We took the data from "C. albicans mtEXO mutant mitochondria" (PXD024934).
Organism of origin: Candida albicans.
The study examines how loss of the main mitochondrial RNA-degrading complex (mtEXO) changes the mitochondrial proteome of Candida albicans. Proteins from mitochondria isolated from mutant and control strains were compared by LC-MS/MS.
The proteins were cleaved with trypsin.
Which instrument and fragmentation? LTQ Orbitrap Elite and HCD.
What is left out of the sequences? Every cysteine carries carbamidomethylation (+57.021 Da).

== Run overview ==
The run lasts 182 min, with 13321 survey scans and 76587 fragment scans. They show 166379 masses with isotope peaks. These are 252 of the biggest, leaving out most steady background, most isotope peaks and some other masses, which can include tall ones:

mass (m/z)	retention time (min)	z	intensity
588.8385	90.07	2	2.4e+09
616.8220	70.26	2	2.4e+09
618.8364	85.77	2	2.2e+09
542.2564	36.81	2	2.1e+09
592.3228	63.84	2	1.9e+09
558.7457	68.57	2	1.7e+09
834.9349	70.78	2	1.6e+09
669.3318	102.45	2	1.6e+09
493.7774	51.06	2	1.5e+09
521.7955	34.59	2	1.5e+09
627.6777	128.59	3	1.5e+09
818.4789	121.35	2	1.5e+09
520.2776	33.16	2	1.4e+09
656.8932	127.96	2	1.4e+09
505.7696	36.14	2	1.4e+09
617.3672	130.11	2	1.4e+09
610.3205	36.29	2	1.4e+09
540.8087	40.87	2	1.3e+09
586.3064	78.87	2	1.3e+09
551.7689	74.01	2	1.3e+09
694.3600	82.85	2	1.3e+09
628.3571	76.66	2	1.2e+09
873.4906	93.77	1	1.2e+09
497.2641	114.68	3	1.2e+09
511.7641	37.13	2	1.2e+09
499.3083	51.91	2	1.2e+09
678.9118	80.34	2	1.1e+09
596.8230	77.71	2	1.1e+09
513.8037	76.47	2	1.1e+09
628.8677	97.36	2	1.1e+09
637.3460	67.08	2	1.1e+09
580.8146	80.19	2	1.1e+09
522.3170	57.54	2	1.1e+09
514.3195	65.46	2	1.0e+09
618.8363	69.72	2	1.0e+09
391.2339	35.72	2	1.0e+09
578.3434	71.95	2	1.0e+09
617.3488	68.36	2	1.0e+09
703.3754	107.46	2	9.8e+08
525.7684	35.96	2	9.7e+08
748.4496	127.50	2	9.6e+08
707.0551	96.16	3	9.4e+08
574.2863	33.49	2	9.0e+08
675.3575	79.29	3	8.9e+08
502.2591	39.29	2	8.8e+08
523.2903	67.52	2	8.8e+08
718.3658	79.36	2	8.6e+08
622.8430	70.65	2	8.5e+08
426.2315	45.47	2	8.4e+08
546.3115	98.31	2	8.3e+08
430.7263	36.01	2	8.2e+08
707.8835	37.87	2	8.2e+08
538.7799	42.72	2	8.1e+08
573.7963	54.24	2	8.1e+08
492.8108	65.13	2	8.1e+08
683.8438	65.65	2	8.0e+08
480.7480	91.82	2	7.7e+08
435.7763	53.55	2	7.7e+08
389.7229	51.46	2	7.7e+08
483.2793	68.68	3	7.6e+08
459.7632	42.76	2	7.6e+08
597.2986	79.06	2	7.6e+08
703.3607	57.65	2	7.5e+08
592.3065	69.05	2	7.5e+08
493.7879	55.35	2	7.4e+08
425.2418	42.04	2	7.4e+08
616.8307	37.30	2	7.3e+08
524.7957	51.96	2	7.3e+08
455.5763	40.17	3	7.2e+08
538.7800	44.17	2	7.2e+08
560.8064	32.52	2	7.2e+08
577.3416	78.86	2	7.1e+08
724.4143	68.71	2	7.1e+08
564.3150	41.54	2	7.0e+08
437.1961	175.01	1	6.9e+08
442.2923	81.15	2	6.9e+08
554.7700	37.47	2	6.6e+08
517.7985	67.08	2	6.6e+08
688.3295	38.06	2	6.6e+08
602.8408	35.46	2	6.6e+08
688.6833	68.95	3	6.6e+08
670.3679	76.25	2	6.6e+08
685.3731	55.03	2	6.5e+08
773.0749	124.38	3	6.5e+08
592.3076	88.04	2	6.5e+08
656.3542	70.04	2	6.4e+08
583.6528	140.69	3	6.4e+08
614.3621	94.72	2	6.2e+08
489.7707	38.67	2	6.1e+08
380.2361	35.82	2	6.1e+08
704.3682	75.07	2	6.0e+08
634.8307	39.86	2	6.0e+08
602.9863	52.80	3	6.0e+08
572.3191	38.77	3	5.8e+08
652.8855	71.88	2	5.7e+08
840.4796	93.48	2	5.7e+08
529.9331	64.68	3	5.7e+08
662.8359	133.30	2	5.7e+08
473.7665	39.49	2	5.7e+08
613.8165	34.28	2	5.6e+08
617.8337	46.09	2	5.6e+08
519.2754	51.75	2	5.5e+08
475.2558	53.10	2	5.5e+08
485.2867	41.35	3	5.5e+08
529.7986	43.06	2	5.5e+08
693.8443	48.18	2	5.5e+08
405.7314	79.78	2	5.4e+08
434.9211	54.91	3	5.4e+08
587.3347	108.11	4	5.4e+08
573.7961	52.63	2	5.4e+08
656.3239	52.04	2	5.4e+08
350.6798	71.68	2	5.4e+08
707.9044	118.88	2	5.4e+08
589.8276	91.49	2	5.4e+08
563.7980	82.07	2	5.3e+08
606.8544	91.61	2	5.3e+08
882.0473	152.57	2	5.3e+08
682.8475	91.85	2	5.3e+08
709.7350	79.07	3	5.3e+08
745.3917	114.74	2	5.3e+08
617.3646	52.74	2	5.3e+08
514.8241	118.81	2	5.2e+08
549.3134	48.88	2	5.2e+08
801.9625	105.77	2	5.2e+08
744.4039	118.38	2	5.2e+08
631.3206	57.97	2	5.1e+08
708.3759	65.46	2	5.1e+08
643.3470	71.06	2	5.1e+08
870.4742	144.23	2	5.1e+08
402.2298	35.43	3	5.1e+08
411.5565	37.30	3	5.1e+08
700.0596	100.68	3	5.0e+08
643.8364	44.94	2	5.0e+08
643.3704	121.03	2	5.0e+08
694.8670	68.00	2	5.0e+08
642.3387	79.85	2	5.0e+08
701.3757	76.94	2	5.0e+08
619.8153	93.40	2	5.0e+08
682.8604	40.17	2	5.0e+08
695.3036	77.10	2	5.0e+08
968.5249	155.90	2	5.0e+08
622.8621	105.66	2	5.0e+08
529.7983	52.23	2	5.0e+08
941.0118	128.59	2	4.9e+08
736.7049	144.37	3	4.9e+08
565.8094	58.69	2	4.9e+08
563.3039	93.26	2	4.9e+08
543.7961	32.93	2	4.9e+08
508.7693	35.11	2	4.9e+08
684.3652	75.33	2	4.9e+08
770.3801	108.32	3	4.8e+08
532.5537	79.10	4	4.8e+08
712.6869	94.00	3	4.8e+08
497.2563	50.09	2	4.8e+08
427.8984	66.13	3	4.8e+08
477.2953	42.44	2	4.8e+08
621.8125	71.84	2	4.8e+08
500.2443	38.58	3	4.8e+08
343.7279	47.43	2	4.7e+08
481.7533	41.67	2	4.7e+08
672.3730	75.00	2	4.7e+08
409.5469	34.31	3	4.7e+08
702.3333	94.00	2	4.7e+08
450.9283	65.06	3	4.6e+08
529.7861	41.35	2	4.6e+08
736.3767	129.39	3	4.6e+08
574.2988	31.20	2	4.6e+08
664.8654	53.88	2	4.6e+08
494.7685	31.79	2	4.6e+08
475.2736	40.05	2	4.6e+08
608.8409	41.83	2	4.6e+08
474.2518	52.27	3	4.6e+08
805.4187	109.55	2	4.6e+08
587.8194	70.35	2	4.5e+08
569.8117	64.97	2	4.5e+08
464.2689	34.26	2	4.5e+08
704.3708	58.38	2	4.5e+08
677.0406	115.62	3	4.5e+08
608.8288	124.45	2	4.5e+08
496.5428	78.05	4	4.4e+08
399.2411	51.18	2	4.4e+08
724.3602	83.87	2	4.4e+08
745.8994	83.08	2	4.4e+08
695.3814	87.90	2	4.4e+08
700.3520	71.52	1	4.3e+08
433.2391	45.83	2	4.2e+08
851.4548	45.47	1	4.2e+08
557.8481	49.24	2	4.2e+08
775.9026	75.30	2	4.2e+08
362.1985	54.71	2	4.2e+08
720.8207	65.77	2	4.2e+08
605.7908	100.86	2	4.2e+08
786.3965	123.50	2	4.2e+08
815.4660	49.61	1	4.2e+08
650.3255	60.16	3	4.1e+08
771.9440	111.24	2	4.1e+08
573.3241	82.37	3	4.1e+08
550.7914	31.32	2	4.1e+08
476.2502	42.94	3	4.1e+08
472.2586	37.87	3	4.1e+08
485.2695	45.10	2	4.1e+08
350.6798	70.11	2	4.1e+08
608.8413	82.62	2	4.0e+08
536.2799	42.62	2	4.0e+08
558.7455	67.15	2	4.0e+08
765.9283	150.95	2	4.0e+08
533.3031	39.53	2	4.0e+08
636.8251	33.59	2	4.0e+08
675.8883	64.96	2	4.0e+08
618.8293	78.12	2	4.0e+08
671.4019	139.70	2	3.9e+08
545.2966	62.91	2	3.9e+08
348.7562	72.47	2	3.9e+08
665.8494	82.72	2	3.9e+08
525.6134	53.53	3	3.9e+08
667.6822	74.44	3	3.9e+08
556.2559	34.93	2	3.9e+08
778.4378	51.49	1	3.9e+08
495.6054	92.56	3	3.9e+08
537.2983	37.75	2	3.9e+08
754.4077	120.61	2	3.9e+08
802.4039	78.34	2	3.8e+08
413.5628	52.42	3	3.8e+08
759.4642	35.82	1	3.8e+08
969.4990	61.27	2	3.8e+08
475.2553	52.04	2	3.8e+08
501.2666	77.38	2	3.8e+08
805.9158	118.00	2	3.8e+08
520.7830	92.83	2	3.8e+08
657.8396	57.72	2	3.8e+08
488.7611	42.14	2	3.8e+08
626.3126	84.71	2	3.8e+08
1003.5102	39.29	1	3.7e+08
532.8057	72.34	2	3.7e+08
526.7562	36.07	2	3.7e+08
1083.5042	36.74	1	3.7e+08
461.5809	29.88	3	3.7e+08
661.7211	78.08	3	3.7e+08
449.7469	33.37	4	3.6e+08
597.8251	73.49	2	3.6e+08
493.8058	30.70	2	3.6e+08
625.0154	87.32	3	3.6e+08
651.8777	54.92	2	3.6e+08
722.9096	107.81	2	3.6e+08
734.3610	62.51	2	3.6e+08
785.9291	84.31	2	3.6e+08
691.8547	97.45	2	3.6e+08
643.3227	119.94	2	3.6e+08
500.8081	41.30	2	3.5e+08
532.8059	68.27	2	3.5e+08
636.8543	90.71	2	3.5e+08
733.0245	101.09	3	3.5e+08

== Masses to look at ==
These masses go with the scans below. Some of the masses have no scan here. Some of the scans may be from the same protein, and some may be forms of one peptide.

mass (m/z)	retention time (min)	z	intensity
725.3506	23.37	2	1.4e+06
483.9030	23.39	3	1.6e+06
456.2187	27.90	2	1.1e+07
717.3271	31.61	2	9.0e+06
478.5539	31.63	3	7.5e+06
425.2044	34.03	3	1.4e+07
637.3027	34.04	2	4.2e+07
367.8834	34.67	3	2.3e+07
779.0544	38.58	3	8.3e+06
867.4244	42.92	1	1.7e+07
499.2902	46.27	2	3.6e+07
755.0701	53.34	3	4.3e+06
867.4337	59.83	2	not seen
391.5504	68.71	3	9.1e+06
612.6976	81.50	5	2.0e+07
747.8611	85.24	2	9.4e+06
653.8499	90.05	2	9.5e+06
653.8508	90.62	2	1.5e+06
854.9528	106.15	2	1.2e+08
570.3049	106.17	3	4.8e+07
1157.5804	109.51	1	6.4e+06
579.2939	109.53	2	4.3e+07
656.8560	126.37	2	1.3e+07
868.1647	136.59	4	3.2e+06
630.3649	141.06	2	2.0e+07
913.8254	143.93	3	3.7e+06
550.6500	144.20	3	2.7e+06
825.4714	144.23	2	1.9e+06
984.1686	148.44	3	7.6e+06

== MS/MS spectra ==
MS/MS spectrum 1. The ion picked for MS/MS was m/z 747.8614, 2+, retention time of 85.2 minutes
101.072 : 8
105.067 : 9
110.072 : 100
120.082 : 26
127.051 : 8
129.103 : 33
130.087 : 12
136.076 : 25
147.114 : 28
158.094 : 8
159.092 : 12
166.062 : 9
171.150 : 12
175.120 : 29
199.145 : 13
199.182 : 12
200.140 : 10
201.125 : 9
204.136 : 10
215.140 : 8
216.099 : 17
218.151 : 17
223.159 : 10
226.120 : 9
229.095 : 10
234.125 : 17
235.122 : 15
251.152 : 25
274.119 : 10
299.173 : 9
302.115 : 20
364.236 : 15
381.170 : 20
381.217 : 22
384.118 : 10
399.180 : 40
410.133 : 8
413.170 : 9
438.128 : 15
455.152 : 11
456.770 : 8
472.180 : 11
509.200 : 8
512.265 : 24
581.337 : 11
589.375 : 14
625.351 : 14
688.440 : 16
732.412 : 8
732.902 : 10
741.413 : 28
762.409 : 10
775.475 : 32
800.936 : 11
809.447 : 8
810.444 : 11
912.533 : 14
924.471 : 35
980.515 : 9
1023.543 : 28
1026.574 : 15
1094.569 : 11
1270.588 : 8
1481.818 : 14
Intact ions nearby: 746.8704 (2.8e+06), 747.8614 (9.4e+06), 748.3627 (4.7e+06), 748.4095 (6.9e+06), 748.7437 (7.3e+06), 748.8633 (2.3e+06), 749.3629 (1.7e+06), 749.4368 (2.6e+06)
Sequences that fit:
* GDNNAVDDLSLYAK (prob. 99%)
Assigned peaks:
147.114	y1
218.151	y2
381.217	y3
581.337	y5
809.447	y7
924.471	y8
1023.543	y9
1094.569	y10
472.180	b5
129.103	y1-H2O
130.087	y1-NH3
200.140	y2-H2O
201.125	y2-NH3
384.118	b4-NH3
455.152	b5-NH3
136.076	immonium Y
Likely also present: NFHLIHPSASINHSVLSTLR [z=3] - y1 175.120, b3 399.180, b4 512.265, y5 589.375, b5 625.351, y6 688.440, b6 762.409, y7 775.475, y8 912.533, y9 1026.574, y14 1481.818

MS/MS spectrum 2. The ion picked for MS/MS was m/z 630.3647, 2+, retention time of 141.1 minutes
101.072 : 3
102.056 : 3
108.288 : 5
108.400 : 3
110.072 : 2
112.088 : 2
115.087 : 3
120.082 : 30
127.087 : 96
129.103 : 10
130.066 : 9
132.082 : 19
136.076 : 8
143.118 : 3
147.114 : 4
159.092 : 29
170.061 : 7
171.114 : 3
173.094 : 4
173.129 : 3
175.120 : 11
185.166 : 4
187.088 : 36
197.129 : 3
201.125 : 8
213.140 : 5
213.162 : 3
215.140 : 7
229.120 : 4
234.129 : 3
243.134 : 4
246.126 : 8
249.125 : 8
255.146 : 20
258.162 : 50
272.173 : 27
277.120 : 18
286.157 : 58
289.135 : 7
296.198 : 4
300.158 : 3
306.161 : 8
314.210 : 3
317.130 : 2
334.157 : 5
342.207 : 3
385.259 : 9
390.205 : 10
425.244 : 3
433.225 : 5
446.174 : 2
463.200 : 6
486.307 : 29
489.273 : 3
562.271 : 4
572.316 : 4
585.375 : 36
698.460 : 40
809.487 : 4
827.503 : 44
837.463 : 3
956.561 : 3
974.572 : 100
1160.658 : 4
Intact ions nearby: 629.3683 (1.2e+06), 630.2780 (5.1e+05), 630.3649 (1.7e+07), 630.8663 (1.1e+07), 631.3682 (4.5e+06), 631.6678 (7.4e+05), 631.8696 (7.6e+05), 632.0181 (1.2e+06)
Sequences that fit:
* VWFELVTIPR (prob. 99%)
Assigned peaks:
175.120	y1
272.173	y2
385.259	y3
486.307	y4
585.375	y5
698.460	y6
827.503	y7
974.572	y8
1160.658	y9
286.157	b2
433.225	b3
562.271	b4
255.146	y2-NH3
809.487	y7-H2O
956.561	y8-H2O
572.316	y9-NH3^2+
258.162	a2
173.129	internal VT-CO
185.166	internal LV-CO
197.129	internal TI-H2O
201.125	internal VT
213.162	internal LV
215.140	internal TI
243.134	internal EL
249.125	internal FE-CO
277.120	internal FE
296.198	internal LVT-H2O
306.161	internal WF-CO
314.210	internal LVT
334.157	internal WF
342.207	internal ELV
390.205	internal FEL
463.200	internal WFE
489.273	internal FELV
102.056	immonium E
112.088	immonium R-NH3
120.082	immonium F
159.092	immonium W

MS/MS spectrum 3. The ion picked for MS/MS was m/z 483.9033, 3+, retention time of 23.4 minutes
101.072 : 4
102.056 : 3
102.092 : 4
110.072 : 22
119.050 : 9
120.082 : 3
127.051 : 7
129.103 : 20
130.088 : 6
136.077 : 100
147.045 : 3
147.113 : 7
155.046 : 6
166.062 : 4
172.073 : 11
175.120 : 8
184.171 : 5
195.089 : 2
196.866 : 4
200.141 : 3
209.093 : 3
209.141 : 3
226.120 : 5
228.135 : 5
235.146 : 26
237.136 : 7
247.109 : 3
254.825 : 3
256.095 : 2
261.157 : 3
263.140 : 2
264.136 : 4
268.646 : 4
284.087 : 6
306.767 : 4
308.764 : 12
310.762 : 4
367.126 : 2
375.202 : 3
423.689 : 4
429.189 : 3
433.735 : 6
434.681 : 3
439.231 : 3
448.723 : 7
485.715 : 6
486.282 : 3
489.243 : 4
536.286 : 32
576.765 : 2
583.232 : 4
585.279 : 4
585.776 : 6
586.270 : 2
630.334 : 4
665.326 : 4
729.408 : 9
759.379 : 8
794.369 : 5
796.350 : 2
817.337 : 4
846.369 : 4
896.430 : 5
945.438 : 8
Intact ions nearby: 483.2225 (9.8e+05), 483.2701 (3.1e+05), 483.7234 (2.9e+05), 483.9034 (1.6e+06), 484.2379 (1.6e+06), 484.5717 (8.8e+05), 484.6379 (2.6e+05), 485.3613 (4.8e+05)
Sequences that fit:
* YVQYHGNVNNNK (prob. 99%)
Assigned peaks:
147.113	y1
261.157	y2
375.202	y3
489.243	y4
759.379	y7
896.430	y8
448.723	y8^2+
263.140	b2
129.103	y1-H2O
130.088	y1-NH3
585.776	y10-NH3^2+
586.270	b10-H2O^2+
235.146	a2
195.089	internal HG
200.141	internal VQ-CO
228.135	internal VQ
429.189	internal QYH
101.072	immonium Q
110.072	immonium H
136.077	immonium Y
Likely also present: GNEEPTYR [z=2] - b2 172.073, y1 175.120, y3 439.231, y4 536.286, y5 665.326, y6 794.369

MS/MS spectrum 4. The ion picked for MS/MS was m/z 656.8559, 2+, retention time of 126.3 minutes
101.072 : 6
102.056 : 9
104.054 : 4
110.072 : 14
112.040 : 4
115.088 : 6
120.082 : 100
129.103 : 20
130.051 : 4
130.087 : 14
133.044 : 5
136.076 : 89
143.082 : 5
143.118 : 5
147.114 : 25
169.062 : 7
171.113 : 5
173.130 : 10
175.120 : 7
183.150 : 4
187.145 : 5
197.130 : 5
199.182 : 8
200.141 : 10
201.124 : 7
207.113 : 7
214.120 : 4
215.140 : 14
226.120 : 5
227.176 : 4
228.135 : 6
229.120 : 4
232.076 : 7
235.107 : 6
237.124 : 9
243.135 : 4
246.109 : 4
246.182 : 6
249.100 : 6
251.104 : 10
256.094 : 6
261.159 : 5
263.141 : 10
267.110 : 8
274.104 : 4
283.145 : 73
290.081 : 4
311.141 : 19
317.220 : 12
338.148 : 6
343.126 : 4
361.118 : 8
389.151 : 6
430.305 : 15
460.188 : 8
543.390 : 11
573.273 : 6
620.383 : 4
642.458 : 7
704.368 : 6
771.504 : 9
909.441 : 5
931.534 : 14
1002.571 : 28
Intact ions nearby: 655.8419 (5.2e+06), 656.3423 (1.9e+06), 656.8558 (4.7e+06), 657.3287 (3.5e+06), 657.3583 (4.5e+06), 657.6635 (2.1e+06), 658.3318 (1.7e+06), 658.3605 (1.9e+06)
Sequences that fit:
* FYACEVLLGLK (prob. 99%)
Assigned peaks:
147.114	y1
317.220	y3
430.305	y4
543.390	y5
642.458	y6
771.504	y7
931.534	y8
1002.571	y9
311.141	b2
129.103	y1-H2O
130.087	y1-NH3
283.145	a2
143.118	internal LG-CO
171.113	internal LG
199.182	internal LL-CO
201.124	internal EV-CO
207.113	internal YA-CO
227.176	internal LL
229.120	internal EV
232.076	internal AC
235.107	internal YA
290.081	internal CE
361.118	internal ACE
389.151	internal CEV
460.188	internal ACEV
102.056	immonium E
120.082	immonium F
133.044	immonium C(cam)
136.076	immonium Y

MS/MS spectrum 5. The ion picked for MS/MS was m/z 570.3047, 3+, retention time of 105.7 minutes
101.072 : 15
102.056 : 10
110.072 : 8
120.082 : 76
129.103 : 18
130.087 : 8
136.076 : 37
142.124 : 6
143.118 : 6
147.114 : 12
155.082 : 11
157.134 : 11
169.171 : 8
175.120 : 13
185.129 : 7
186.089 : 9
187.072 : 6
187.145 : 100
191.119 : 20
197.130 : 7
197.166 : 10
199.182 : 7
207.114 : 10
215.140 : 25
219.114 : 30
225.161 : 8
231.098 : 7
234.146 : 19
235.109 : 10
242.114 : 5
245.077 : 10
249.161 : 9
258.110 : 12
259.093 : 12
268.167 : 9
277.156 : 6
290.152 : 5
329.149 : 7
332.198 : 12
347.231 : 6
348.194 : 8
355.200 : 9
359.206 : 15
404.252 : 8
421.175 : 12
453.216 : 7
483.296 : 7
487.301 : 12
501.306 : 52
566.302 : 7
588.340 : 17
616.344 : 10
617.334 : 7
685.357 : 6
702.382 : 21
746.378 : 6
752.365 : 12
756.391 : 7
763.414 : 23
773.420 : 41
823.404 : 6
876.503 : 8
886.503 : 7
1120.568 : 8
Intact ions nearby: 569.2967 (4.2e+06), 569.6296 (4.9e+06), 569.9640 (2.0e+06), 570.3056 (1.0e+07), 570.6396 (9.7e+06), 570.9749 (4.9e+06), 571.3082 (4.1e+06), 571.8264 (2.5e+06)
Sequences that fit:
* TLEEIDEIFEKPSR as its M+3 isotope (prob. 90%)
Assigned peaks:
175.120	y1
359.206	y3
487.301	y4
616.344	y5
763.414	y6
876.503	y7
1120.568	y9
617.334	y10^2+
746.378	y12^2+
215.140	b2
197.130	b2-H2O
187.145	a2
355.200	internal EKP
102.056	immonium E
120.082	immonium F

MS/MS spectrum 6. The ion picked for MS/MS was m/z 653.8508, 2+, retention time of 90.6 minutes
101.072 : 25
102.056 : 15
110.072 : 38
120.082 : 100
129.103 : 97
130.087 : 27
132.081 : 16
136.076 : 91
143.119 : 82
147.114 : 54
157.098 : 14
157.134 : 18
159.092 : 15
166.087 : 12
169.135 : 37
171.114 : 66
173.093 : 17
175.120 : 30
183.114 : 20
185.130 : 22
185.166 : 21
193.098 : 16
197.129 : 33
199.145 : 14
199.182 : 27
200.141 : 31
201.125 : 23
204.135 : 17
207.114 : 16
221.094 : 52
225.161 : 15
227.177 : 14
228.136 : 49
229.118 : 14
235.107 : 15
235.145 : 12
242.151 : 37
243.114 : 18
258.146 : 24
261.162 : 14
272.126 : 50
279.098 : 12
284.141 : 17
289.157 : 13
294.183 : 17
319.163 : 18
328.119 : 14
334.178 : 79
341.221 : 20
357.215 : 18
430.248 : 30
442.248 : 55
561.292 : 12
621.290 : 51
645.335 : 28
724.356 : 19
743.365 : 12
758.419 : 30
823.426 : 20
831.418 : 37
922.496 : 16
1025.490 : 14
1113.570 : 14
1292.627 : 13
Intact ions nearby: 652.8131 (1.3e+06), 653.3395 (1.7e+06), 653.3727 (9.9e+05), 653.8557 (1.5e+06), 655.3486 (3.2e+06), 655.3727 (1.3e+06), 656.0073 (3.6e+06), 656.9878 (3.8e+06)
Sequences that fit:
* VGDIVVYEIDGK (prob. 99%)
Assigned peaks:
147.114	y1
204.135	y2
319.163	y3
561.292	y5
724.356	y6
823.426	y7
922.496	y8
157.098	b2
272.126	b3
130.087	y1-NH3
129.103	a2
645.335	precursor-NH3^2+
102.056	immonium E
136.076	immonium Y

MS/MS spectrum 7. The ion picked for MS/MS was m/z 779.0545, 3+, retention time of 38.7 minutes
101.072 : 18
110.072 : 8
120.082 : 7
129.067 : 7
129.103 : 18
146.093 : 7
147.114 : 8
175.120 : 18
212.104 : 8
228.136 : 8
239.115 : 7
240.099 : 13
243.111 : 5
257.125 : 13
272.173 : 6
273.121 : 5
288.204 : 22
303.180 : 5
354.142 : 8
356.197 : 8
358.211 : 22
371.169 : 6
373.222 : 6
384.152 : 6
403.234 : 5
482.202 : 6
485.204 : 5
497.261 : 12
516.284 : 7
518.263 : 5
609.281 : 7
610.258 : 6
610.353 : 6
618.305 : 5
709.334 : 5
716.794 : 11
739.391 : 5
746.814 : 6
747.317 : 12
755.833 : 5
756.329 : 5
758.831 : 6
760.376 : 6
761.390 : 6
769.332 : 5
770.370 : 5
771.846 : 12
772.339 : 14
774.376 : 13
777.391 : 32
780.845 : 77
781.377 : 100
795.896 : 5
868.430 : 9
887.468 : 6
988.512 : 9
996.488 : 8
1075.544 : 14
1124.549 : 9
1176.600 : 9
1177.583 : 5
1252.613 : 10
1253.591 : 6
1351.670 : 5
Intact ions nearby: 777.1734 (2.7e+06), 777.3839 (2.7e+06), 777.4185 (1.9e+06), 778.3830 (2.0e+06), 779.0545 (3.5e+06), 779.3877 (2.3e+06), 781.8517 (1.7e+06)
Sequences that fit:
* QQNQQVQQVQQQEELGHQR as its M+2 isotope (prob. 98%)
Assigned peaks:
175.120	y1
303.180	y2
497.261	y4
610.353	y5
739.391	y6
868.430	y7
996.488	y8
1124.549	y9
1252.613	y10
1351.670	y11
257.125	b2
371.169	b3
795.896	y13-NH3^2+
239.115	b2-H2O
240.099	b2-NH3
354.142	b3-NH3
482.202	b4-NH3
609.281	b5-H2O
610.258	b5-NH3
709.334	b6-NH3
101.072	a1
356.197	internal QQV
110.072	immonium H

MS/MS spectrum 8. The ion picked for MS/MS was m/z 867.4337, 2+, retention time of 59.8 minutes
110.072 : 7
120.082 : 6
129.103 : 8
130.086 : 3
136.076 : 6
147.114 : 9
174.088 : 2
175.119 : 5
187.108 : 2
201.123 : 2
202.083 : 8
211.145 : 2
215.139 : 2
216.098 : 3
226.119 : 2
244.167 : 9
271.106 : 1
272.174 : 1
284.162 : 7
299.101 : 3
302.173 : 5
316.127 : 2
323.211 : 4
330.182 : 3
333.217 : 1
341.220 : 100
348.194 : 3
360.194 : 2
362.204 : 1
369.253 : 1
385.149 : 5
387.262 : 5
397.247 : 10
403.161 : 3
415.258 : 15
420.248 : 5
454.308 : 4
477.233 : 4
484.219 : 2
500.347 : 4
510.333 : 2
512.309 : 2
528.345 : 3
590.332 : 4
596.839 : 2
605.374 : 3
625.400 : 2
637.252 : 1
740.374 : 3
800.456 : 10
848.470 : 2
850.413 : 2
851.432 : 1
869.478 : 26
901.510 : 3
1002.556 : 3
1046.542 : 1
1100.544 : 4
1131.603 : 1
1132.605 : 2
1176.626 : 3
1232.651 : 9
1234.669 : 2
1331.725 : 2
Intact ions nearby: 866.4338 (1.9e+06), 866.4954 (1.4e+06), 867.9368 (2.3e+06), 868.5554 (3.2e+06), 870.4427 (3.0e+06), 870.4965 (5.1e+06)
Sequences that fit:
* NSNSVTETTPLIDNTK (prob. 99%)
Assigned peaks:
147.114	y1
362.204	y3
477.233	y4
800.456	y7
901.510	y8
1002.556	y9
1131.603	y10
1232.651	y11
1331.725	y12
202.083	b2
316.127	b3
403.161	b4
129.103	y1-H2O
130.086	y1-NH3
299.101	b3-NH3
385.149	b4-H2O
484.219	b5-H2O
174.088	a2

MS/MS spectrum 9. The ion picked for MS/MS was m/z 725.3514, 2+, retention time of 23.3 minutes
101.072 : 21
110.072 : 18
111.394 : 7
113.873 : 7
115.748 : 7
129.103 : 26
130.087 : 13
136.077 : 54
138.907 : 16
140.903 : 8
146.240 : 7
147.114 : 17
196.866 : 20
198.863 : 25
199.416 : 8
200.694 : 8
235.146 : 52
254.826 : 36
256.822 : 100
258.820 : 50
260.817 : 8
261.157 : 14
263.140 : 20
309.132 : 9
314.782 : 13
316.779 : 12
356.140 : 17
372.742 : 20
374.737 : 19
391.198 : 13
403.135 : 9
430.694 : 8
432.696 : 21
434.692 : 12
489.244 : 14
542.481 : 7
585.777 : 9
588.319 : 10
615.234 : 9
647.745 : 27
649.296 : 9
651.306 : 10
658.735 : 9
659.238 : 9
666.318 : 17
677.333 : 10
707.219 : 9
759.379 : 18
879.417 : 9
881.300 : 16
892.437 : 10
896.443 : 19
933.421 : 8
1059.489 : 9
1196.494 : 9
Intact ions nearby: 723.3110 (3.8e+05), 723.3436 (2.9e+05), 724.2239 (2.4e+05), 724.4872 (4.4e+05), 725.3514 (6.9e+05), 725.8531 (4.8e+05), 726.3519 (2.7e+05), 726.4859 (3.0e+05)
Same neutral mass as scan 3, at another charge and at about the same time. Shared peaks include that scan's b2, y1, y2, y4, y7 and y8.
Sequences that fit:
* YVQYHGNVNNNK (prob. 99%)
Assigned peaks:
147.114	y1
261.157	y2
489.244	y4
588.319	y5
759.379	y7
896.443	y8
1059.489	y9
263.140	b2
391.198	b3
129.103	y1-H2O
130.087	y1-NH3
879.417	y8-NH3
585.777	y10-NH3^2+
235.146	a2
309.132	internal HGN
101.072	immonium Q
110.072	immonium H
136.077	immonium Y

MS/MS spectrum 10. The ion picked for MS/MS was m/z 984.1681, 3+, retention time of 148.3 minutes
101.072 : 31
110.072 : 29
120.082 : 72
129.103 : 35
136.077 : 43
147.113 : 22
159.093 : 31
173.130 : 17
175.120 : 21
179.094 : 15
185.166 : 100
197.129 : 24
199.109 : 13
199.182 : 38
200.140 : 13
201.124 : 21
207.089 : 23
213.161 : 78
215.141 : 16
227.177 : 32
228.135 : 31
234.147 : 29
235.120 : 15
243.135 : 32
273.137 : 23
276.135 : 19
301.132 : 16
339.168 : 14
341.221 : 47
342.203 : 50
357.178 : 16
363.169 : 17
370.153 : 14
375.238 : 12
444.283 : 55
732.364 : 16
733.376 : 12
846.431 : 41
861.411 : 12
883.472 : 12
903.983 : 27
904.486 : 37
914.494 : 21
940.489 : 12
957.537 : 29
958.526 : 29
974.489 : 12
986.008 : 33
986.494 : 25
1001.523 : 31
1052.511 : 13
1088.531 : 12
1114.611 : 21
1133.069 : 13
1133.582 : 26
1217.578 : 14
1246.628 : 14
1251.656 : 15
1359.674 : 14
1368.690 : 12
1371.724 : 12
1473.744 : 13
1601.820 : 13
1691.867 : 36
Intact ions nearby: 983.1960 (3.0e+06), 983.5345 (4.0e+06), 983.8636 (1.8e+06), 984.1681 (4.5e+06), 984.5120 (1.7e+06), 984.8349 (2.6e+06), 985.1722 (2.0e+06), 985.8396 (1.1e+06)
Sequences that fit:
* ILNWQESFQIPEDVHLSPEAEDLIK (prob. 90%)
Assigned peaks:
147.113	y1
914.494	y8
1001.523	y9
1114.611	y10
1251.656	y11
733.376	y13^2+
1691.867	y15
846.431	y15^2+
227.177	b2
341.221	b3
129.103	y1-H2O
199.182	a2
342.203	internal DLI
363.169	internal SFQ
101.072	immonium Q
110.072	immonium H
120.082	immonium F
159.093	immonium W

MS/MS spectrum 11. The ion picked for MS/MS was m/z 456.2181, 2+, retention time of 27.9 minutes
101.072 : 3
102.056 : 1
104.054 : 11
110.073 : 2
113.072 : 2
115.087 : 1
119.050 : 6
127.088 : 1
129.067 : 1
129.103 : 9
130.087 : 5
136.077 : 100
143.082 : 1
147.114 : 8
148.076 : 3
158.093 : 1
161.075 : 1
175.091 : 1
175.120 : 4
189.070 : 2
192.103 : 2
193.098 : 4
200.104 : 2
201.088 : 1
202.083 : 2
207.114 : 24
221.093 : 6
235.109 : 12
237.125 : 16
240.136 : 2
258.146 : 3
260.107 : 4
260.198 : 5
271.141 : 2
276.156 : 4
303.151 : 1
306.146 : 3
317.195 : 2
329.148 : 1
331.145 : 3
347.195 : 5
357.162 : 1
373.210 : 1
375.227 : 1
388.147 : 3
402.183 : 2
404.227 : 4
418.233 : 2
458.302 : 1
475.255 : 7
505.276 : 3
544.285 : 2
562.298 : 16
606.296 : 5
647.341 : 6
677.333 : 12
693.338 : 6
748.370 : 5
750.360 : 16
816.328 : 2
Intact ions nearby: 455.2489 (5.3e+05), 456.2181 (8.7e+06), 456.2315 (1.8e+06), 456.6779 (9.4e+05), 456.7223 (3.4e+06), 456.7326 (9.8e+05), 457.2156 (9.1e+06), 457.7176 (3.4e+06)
Sequences that fit:
* YAAMGAAEK (prob. 90%)
Assigned peaks:
147.114	y1
276.156	y2
347.195	y3
418.233	y4
475.255	y5
606.296	y6
677.333	y7
748.370	y8
235.109	b2
306.146	b3
129.103	y1-H2O
130.087	y1-NH3
258.146	y2-H2O
207.114	a2
101.072	internal GA-CO
115.087	internal AA-CO
129.067	internal GA
143.082	internal AA
161.075	internal MG-CO
189.070	internal MG
200.104	internal GAA
201.088	internal AE
260.107	internal AMG
329.148	internal GAAE
331.145	internal AAMG
102.056	immonium E
104.054	immonium M
136.077	immonium Y
Likely also present: YGMGTSAAR [z=2] - y1 175.120, b2 221.093, y3 317.195, y4 404.227, y5 505.276, y6 562.298, y7 693.338, y8 750.360

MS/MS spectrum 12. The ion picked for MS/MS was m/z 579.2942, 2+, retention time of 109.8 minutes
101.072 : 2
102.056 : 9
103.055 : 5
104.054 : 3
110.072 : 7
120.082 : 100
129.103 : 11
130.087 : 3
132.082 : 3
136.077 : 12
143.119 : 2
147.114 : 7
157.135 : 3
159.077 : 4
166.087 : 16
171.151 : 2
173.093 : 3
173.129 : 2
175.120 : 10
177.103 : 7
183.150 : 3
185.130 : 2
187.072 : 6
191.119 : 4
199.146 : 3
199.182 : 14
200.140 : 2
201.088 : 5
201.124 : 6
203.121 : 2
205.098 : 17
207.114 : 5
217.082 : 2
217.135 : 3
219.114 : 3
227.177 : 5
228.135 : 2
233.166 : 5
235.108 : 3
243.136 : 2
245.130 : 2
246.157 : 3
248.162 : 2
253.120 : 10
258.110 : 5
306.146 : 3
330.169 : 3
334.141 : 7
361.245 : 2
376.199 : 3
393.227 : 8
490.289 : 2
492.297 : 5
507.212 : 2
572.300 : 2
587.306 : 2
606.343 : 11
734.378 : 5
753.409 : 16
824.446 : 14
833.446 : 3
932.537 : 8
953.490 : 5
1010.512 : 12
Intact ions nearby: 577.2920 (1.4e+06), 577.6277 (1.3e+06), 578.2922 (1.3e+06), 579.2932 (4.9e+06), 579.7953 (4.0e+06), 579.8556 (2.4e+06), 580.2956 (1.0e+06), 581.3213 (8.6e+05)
Sequences that fit:
* FGEAFNVFAR (prob. 99%)
Assigned peaks:
175.120	y1
246.157	y2
393.227	y3
492.297	y4
606.343	y5
753.409	y6
824.446	y7
953.490	y8
1010.512	y9
205.098	b2
334.141	b3
376.199	y3-NH3
177.103	a2
306.146	a3
159.077	internal GE-CO
173.093	internal EA-CO
187.072	internal GE
191.119	internal AF-CO
201.088	internal EA
219.114	internal AF
258.110	internal GEA
102.056	immonium E
120.082	immonium F

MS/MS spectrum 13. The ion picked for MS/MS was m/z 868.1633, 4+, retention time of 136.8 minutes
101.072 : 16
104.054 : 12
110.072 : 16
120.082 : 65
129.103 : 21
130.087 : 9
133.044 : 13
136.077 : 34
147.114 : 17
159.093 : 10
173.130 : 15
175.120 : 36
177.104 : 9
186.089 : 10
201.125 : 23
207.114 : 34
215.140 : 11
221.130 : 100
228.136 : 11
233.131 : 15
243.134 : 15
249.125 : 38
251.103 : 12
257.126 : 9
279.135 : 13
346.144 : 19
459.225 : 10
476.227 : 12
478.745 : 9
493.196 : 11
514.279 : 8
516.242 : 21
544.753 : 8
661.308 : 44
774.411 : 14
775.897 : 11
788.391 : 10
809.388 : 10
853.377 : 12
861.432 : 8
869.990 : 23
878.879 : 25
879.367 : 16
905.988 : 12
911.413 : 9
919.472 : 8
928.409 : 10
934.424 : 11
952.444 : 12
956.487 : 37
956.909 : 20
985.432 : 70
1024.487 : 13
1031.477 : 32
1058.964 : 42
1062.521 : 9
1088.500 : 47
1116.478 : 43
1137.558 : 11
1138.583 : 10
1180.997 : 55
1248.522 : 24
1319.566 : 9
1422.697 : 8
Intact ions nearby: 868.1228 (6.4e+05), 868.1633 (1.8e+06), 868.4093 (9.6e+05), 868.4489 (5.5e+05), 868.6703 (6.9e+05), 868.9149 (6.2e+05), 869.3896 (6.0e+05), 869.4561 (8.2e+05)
Sequences that fit: no confident match

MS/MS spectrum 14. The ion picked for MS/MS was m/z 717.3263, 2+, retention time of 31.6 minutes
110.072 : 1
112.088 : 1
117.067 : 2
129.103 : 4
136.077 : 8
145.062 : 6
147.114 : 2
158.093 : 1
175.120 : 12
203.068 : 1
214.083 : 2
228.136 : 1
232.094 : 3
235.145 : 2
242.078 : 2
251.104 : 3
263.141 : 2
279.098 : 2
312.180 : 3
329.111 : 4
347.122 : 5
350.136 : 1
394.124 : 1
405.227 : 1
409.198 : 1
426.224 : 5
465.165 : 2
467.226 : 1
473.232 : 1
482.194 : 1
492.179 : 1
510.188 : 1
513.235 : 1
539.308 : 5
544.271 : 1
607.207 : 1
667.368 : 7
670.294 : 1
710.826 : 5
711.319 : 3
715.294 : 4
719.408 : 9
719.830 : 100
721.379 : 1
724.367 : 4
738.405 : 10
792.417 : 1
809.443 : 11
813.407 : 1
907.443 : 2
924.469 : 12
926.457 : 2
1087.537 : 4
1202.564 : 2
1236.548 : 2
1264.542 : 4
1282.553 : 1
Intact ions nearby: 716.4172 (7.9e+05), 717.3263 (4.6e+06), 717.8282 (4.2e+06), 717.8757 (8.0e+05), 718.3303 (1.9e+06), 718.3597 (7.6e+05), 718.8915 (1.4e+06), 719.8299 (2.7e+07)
Sequences that fit:
* SGSDYDAAQLNHR (prob. 99%)
Assigned peaks:
175.120	y1
312.180	y2
426.224	y3
539.308	y4
667.368	y5
738.405	y6
809.443	y7
405.227	y7^2+
924.469	y8
1087.537	y9
544.271	y9^2+
1202.564	y10
145.062	b2
232.094	b3
347.122	b4
510.188	b5
158.093	y1-NH3
409.198	y3-NH3
721.379	y6-NH3
792.417	y7-NH3
907.443	y8-NH3
214.083	b3-H2O
329.111	b4-H2O
492.179	b5-H2O
607.207	b6-H2O
117.067	a2
482.194	a5
203.068	internal SD
228.136	internal LN
251.104	internal DY-CO
279.098	internal DY
350.136	internal YDA
394.124	internal DYD
465.165	internal DYDA
110.072	immonium H
112.088	immonium R-NH3
136.077	immonium Y

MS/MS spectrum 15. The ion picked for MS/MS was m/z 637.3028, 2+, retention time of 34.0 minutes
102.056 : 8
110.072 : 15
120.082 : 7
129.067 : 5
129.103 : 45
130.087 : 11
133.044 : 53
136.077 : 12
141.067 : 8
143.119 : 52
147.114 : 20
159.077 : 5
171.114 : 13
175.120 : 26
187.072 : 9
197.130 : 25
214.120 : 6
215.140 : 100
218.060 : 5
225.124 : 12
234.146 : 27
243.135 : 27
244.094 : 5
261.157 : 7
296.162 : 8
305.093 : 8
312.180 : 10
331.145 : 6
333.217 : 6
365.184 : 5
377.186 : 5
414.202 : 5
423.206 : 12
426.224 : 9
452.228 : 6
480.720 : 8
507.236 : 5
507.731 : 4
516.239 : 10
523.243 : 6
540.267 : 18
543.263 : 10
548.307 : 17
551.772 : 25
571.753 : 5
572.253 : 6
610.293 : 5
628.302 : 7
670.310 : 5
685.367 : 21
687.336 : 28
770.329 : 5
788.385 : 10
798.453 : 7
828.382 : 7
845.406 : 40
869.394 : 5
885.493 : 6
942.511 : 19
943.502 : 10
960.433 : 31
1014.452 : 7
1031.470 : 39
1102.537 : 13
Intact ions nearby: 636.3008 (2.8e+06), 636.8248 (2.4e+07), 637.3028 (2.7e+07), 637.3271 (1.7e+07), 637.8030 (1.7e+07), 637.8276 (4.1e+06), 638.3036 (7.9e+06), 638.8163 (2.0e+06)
Sequences that fit:
* ELADGTFNNHR (prob. 99%)
Assigned peaks:
175.120	y1
312.180	y2
426.224	y3
540.267	y4
687.336	y5
788.385	y6
845.406	y7
423.206	y7^2+
960.433	y8
480.720	y8^2+
1031.470	y9
516.239	y9^2+
243.135	b2
523.243	y4-NH3
670.310	y5-NH3
828.382	y7-NH3
414.202	y7-H2O^2+
1014.452	y9-NH3
507.236	y9-H2O^2+
507.731	y9-NH3^2+
225.124	b2-H2O
296.162	b3-H2O
102.056	a1
215.140	a2
628.302	precursor-H2O^2+
141.067	internal GT-H2O
159.077	internal GT
187.072	internal AD
244.094	internal ADG
110.072	immonium H
120.082	immonium F
Likely also present: GLCGSIHSQVSK [z=2] - y1 147.114, b2 171.114, y2 234.146, b3 331.145, y3 333.217, y5 548.307, y6 685.367, y7 798.453, y9 942.511, y10 1102.537

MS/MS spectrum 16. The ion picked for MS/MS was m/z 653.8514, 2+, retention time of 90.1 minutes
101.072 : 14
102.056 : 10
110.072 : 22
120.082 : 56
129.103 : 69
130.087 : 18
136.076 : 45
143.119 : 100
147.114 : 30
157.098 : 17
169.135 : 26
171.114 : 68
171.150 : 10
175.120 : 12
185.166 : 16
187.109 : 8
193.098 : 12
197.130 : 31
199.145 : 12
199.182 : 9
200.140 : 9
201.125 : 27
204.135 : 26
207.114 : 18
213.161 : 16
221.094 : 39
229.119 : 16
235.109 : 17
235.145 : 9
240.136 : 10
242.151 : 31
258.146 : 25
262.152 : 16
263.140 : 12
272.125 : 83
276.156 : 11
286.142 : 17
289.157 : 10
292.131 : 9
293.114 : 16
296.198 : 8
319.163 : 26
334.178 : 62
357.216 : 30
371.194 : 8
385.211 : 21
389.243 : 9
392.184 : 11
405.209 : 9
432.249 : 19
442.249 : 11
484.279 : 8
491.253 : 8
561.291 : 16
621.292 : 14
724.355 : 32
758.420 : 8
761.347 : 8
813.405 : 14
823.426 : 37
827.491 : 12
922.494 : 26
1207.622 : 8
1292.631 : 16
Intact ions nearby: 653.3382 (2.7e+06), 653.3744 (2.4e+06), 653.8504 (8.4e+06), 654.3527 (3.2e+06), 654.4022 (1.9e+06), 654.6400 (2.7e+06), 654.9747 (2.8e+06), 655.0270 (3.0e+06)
Same precursor as scan 6. The peaks in common include that scan's b3, y1, y2, y3, y5, y6, y7 and y8.
Sequences that fit:
* VGDIVVYEIDGK (prob. 99%)
Assigned peaks:
147.114	y1
204.135	y2
319.163	y3
432.249	y4
561.291	y5
724.355	y6
823.426	y7
922.494	y8
1207.622	y11
157.098	b2
272.125	b3
385.211	b4
484.279	b5
130.087	y1-NH3
187.109	y2-NH3
129.103	a2
357.216	a4
286.142	internal GDI
392.184	internal VYE
491.253	internal VVYE
102.056	immonium E
136.076	immonium Y

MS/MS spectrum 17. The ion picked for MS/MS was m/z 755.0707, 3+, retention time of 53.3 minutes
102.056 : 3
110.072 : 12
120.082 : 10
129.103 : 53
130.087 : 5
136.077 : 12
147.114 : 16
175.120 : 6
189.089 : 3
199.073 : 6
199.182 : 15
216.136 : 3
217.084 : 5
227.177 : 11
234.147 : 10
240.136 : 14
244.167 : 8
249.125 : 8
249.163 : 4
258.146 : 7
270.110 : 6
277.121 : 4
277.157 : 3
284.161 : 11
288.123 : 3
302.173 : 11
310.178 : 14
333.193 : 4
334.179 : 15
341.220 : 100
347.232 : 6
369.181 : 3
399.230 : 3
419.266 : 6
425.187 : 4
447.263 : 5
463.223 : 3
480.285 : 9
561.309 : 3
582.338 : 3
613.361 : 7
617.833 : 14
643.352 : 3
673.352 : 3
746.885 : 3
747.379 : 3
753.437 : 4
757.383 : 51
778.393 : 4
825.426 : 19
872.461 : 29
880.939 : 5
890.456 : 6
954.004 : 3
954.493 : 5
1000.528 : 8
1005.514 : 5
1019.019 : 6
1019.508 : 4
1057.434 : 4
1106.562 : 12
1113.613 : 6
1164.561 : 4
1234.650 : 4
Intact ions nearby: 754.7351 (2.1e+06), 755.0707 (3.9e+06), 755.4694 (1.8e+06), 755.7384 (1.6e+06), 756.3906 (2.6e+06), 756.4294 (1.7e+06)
Sequences that fit:
* LLEKEPSNTHLQPNQLTSGR as its M+1 isotope (prob. 90%)
Assigned peaks:
175.120	y1
872.461	y8
1000.528	y9
1113.613	y10
825.426	y15^2+
954.004	y17^2+
227.177	b2
613.361	b5
399.230	b7^2+
643.352	y6-H2O
880.939	y16-H2O^2+
234.147	b4-NH3^2+
199.182	a2
284.161	internal LTS-H2O
302.173	internal LTS
102.056	immonium E
110.072	immonium H

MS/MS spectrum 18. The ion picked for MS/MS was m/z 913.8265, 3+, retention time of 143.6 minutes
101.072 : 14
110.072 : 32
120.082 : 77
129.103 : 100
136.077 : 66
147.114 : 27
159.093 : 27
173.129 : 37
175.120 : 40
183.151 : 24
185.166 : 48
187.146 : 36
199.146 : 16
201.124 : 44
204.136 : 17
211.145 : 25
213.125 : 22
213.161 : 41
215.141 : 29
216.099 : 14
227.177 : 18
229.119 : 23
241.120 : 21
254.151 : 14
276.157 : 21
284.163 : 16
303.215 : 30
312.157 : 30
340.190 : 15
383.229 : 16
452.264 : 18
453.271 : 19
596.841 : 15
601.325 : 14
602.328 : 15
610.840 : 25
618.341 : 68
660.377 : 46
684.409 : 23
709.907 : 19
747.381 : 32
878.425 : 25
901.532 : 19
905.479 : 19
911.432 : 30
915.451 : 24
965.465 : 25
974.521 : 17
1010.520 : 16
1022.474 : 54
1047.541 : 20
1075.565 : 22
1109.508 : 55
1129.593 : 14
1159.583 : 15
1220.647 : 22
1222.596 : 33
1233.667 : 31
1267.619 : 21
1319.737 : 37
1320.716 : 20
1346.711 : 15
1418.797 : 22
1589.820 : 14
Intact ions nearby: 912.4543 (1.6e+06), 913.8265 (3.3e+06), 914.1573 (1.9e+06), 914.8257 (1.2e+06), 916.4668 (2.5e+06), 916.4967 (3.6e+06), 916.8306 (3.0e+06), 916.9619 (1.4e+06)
Sequences that fit:
* TLSVIANSHSPIVVVLSGSMEPAFQR (prob. 99%)
Assigned peaks:
175.120	y1
618.341	y5
747.381	y6
878.425	y7
965.465	y8
1022.474	y9
1109.508	y10
1222.596	y11
215.141	b2
1010.520	b10
1220.647	b12
610.840	b12^2+
1319.737	b13
660.377	b13^2+
1418.797	b14
709.907	b14^2+
284.163	b3-H2O
383.229	b4-H2O
905.479	b9-H2O
602.328	b12-NH3^2+
187.146	a2
173.129	internal LS-CO
183.151	internal PI-CO
185.166	internal VI-CO
199.146	internal VV
201.124	internal LS
211.145	internal PI
213.161	internal VI
101.072	immonium Q
110.072	immonium H
120.082	immonium F

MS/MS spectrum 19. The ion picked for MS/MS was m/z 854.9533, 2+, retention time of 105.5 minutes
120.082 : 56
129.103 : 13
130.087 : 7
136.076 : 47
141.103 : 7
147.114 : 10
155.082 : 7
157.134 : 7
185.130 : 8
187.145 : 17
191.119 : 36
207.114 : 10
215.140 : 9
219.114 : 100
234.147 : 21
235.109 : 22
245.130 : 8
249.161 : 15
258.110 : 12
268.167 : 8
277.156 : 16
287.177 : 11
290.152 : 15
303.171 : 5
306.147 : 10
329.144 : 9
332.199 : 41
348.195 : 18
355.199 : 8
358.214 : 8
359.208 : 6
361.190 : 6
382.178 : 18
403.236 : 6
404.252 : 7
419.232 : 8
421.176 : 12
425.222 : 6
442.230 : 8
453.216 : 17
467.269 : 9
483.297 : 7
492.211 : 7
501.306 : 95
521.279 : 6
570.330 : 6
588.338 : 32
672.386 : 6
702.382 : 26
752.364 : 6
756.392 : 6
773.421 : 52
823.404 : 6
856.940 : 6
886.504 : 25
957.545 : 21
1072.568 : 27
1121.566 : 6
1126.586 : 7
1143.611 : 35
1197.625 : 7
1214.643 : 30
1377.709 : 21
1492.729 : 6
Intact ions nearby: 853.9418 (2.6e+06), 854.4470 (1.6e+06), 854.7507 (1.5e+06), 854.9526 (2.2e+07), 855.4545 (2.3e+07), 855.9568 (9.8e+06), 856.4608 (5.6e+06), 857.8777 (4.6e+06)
Sequences that fit: unknown

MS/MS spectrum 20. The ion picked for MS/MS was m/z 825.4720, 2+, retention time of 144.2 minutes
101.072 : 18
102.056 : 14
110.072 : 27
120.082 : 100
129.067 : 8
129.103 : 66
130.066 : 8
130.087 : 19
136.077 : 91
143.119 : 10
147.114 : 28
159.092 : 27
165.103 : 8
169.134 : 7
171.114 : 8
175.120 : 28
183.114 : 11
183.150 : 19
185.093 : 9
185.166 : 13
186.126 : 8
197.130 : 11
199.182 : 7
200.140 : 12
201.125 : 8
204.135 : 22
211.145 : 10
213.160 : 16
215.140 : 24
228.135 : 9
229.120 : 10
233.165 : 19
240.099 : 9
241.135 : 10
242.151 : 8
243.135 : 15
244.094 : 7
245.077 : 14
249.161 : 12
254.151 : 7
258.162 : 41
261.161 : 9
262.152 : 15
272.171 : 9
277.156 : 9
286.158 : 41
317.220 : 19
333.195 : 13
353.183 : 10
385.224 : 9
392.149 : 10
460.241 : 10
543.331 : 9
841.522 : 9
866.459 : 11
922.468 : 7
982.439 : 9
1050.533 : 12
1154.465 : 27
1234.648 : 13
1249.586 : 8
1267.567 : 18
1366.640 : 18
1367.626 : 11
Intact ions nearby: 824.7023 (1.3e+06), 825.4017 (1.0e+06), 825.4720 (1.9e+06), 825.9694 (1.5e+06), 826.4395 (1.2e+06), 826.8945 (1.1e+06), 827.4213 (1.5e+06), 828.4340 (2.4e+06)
Sequences that fit:
* KVGLDDFQFLAVLGK (prob. 90%)
Assigned peaks:
147.114	y1
204.135	y2
317.220	y3
1050.533	b9
1234.648	b11
129.103	y1-H2O
130.087	y1-NH3
186.126	y2-H2O
211.145	b2-NH3
101.072	immonium Q
120.082	immonium F

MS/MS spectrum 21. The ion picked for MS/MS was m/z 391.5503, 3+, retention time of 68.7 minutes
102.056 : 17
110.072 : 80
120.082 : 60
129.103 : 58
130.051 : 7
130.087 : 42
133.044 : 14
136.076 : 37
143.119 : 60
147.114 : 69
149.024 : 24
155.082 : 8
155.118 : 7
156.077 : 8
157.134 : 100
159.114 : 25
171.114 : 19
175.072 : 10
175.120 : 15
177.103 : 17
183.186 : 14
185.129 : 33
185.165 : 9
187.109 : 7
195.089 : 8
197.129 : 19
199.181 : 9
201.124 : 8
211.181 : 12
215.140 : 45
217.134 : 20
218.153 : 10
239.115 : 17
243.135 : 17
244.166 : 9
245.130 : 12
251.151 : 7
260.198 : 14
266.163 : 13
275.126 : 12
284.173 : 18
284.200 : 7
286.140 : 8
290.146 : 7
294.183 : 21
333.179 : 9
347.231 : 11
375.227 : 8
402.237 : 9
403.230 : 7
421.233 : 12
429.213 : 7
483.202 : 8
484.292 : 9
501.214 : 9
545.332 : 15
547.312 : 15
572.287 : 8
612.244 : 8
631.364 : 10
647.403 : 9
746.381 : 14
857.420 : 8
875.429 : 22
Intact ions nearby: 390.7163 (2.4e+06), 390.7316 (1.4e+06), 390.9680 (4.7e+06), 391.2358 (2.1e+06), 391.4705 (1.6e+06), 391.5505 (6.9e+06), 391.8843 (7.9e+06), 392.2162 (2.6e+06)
Sequences that fit:
* LALEDFHTVK (prob. 99%)
Assigned peaks:
147.114	y1
347.231	y3
484.292	y4
631.364	y5
746.381	y6
875.429	y7
185.129	b2
129.103	y1-H2O
130.087	y1-NH3
857.420	y7-H2O
429.213	y7-H2O^2+
157.134	a2
501.214	internal DFHT
102.056	immonium E
110.072	immonium H
120.082	immonium F

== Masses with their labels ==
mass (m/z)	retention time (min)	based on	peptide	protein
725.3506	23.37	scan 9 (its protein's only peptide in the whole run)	YVQYHGNVNNNK	CWH43-like N-terminal domain-containing protein (A0A1D8PLM4) (rests on one peptide)
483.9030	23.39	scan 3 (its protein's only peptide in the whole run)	YVQYHGNVNNNK	CWH43-like N-terminal domain-containing protein (A0A1D8PLM4) (rests on one peptide)
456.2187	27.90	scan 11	YAAMGAAEK	HXT5
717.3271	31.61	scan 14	SGSDYDAAQLNHR	PKC1
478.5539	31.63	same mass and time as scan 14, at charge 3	SGSDYDAAQLNHR	PKC1
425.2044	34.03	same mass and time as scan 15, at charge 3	ELADGTFNNHR	HXT5
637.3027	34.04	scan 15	ELADGTFNNHR	HXT5
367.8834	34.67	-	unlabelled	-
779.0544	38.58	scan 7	QQNQQVQQVQQQEELGHQR as its M+2 isotope	PKC1
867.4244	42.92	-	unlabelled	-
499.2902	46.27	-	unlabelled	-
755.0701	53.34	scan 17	LLEKEPSNTHLQPNQLTSGR as its M+1 isotope	CBK1
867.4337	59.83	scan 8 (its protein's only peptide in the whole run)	NSNSVTETTPLIDNTK	ZRT3 (rests on one peptide)
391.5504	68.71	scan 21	LALEDFHTVK	CBK1
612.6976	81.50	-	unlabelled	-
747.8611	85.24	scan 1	GDNNAVDDLSLYAK	SEC11
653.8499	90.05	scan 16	VGDIVVYEIDGK	SEC11
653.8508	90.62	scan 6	VGDIVVYEIDGK	SEC11
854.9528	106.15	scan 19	unlabelled	-
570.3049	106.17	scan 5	TLEEIDEIFEKPSR as its M+3 isotope	HXT5
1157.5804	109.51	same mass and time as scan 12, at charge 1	FGEAFNVFAR	HXT5
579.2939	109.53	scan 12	FGEAFNVFAR	HXT5
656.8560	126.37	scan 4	FYACEVLLGLK	PKC1
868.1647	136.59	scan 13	unlabelled	-
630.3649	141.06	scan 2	VWFELVTIPR	HXT5
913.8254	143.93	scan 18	TLSVIANSHSPIVVVLSGSMEPAFQR	SEC11
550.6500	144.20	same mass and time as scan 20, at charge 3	KVGLDDFQFLAVLGK	PKC1
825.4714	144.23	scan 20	KVGLDDFQFLAVLGK	PKC1
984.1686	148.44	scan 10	ILNWQESFQIPEDVHLSPEAEDLIK	CBK1

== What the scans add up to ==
- Scans 1, 6, 16 and 18: 3 peptides of Signal peptidase complex catalytic subunit SEC11 (SEC11, Q5A869). These scans cover residues 26-51, 66-77 and 101-114 of its 166 residues.
- Scans 2, 5, 11, 12 and 15: 5 peptides of Hxt5p (HXT5, A0A1D8PSH1). These scans cover residues 49-57, 172-182, 284-293, 328-337 and 533-546 of its 562 residues.
- Scans 4, 7, 14 and 20: 4 peptides of Protein kinase C-like 1 (PKC1, P43057). These scans cover residues 466-478, 730-748, 764-778 and 874-884 of its 1097 residues.
- Scans 10, 17 and 21: 3 peptides of Serine/threonine-protein kinase CBK1 (CBK1, Q5AP53). These scans cover residues 330-339, 495-514 and 598-622 of its 732 residues.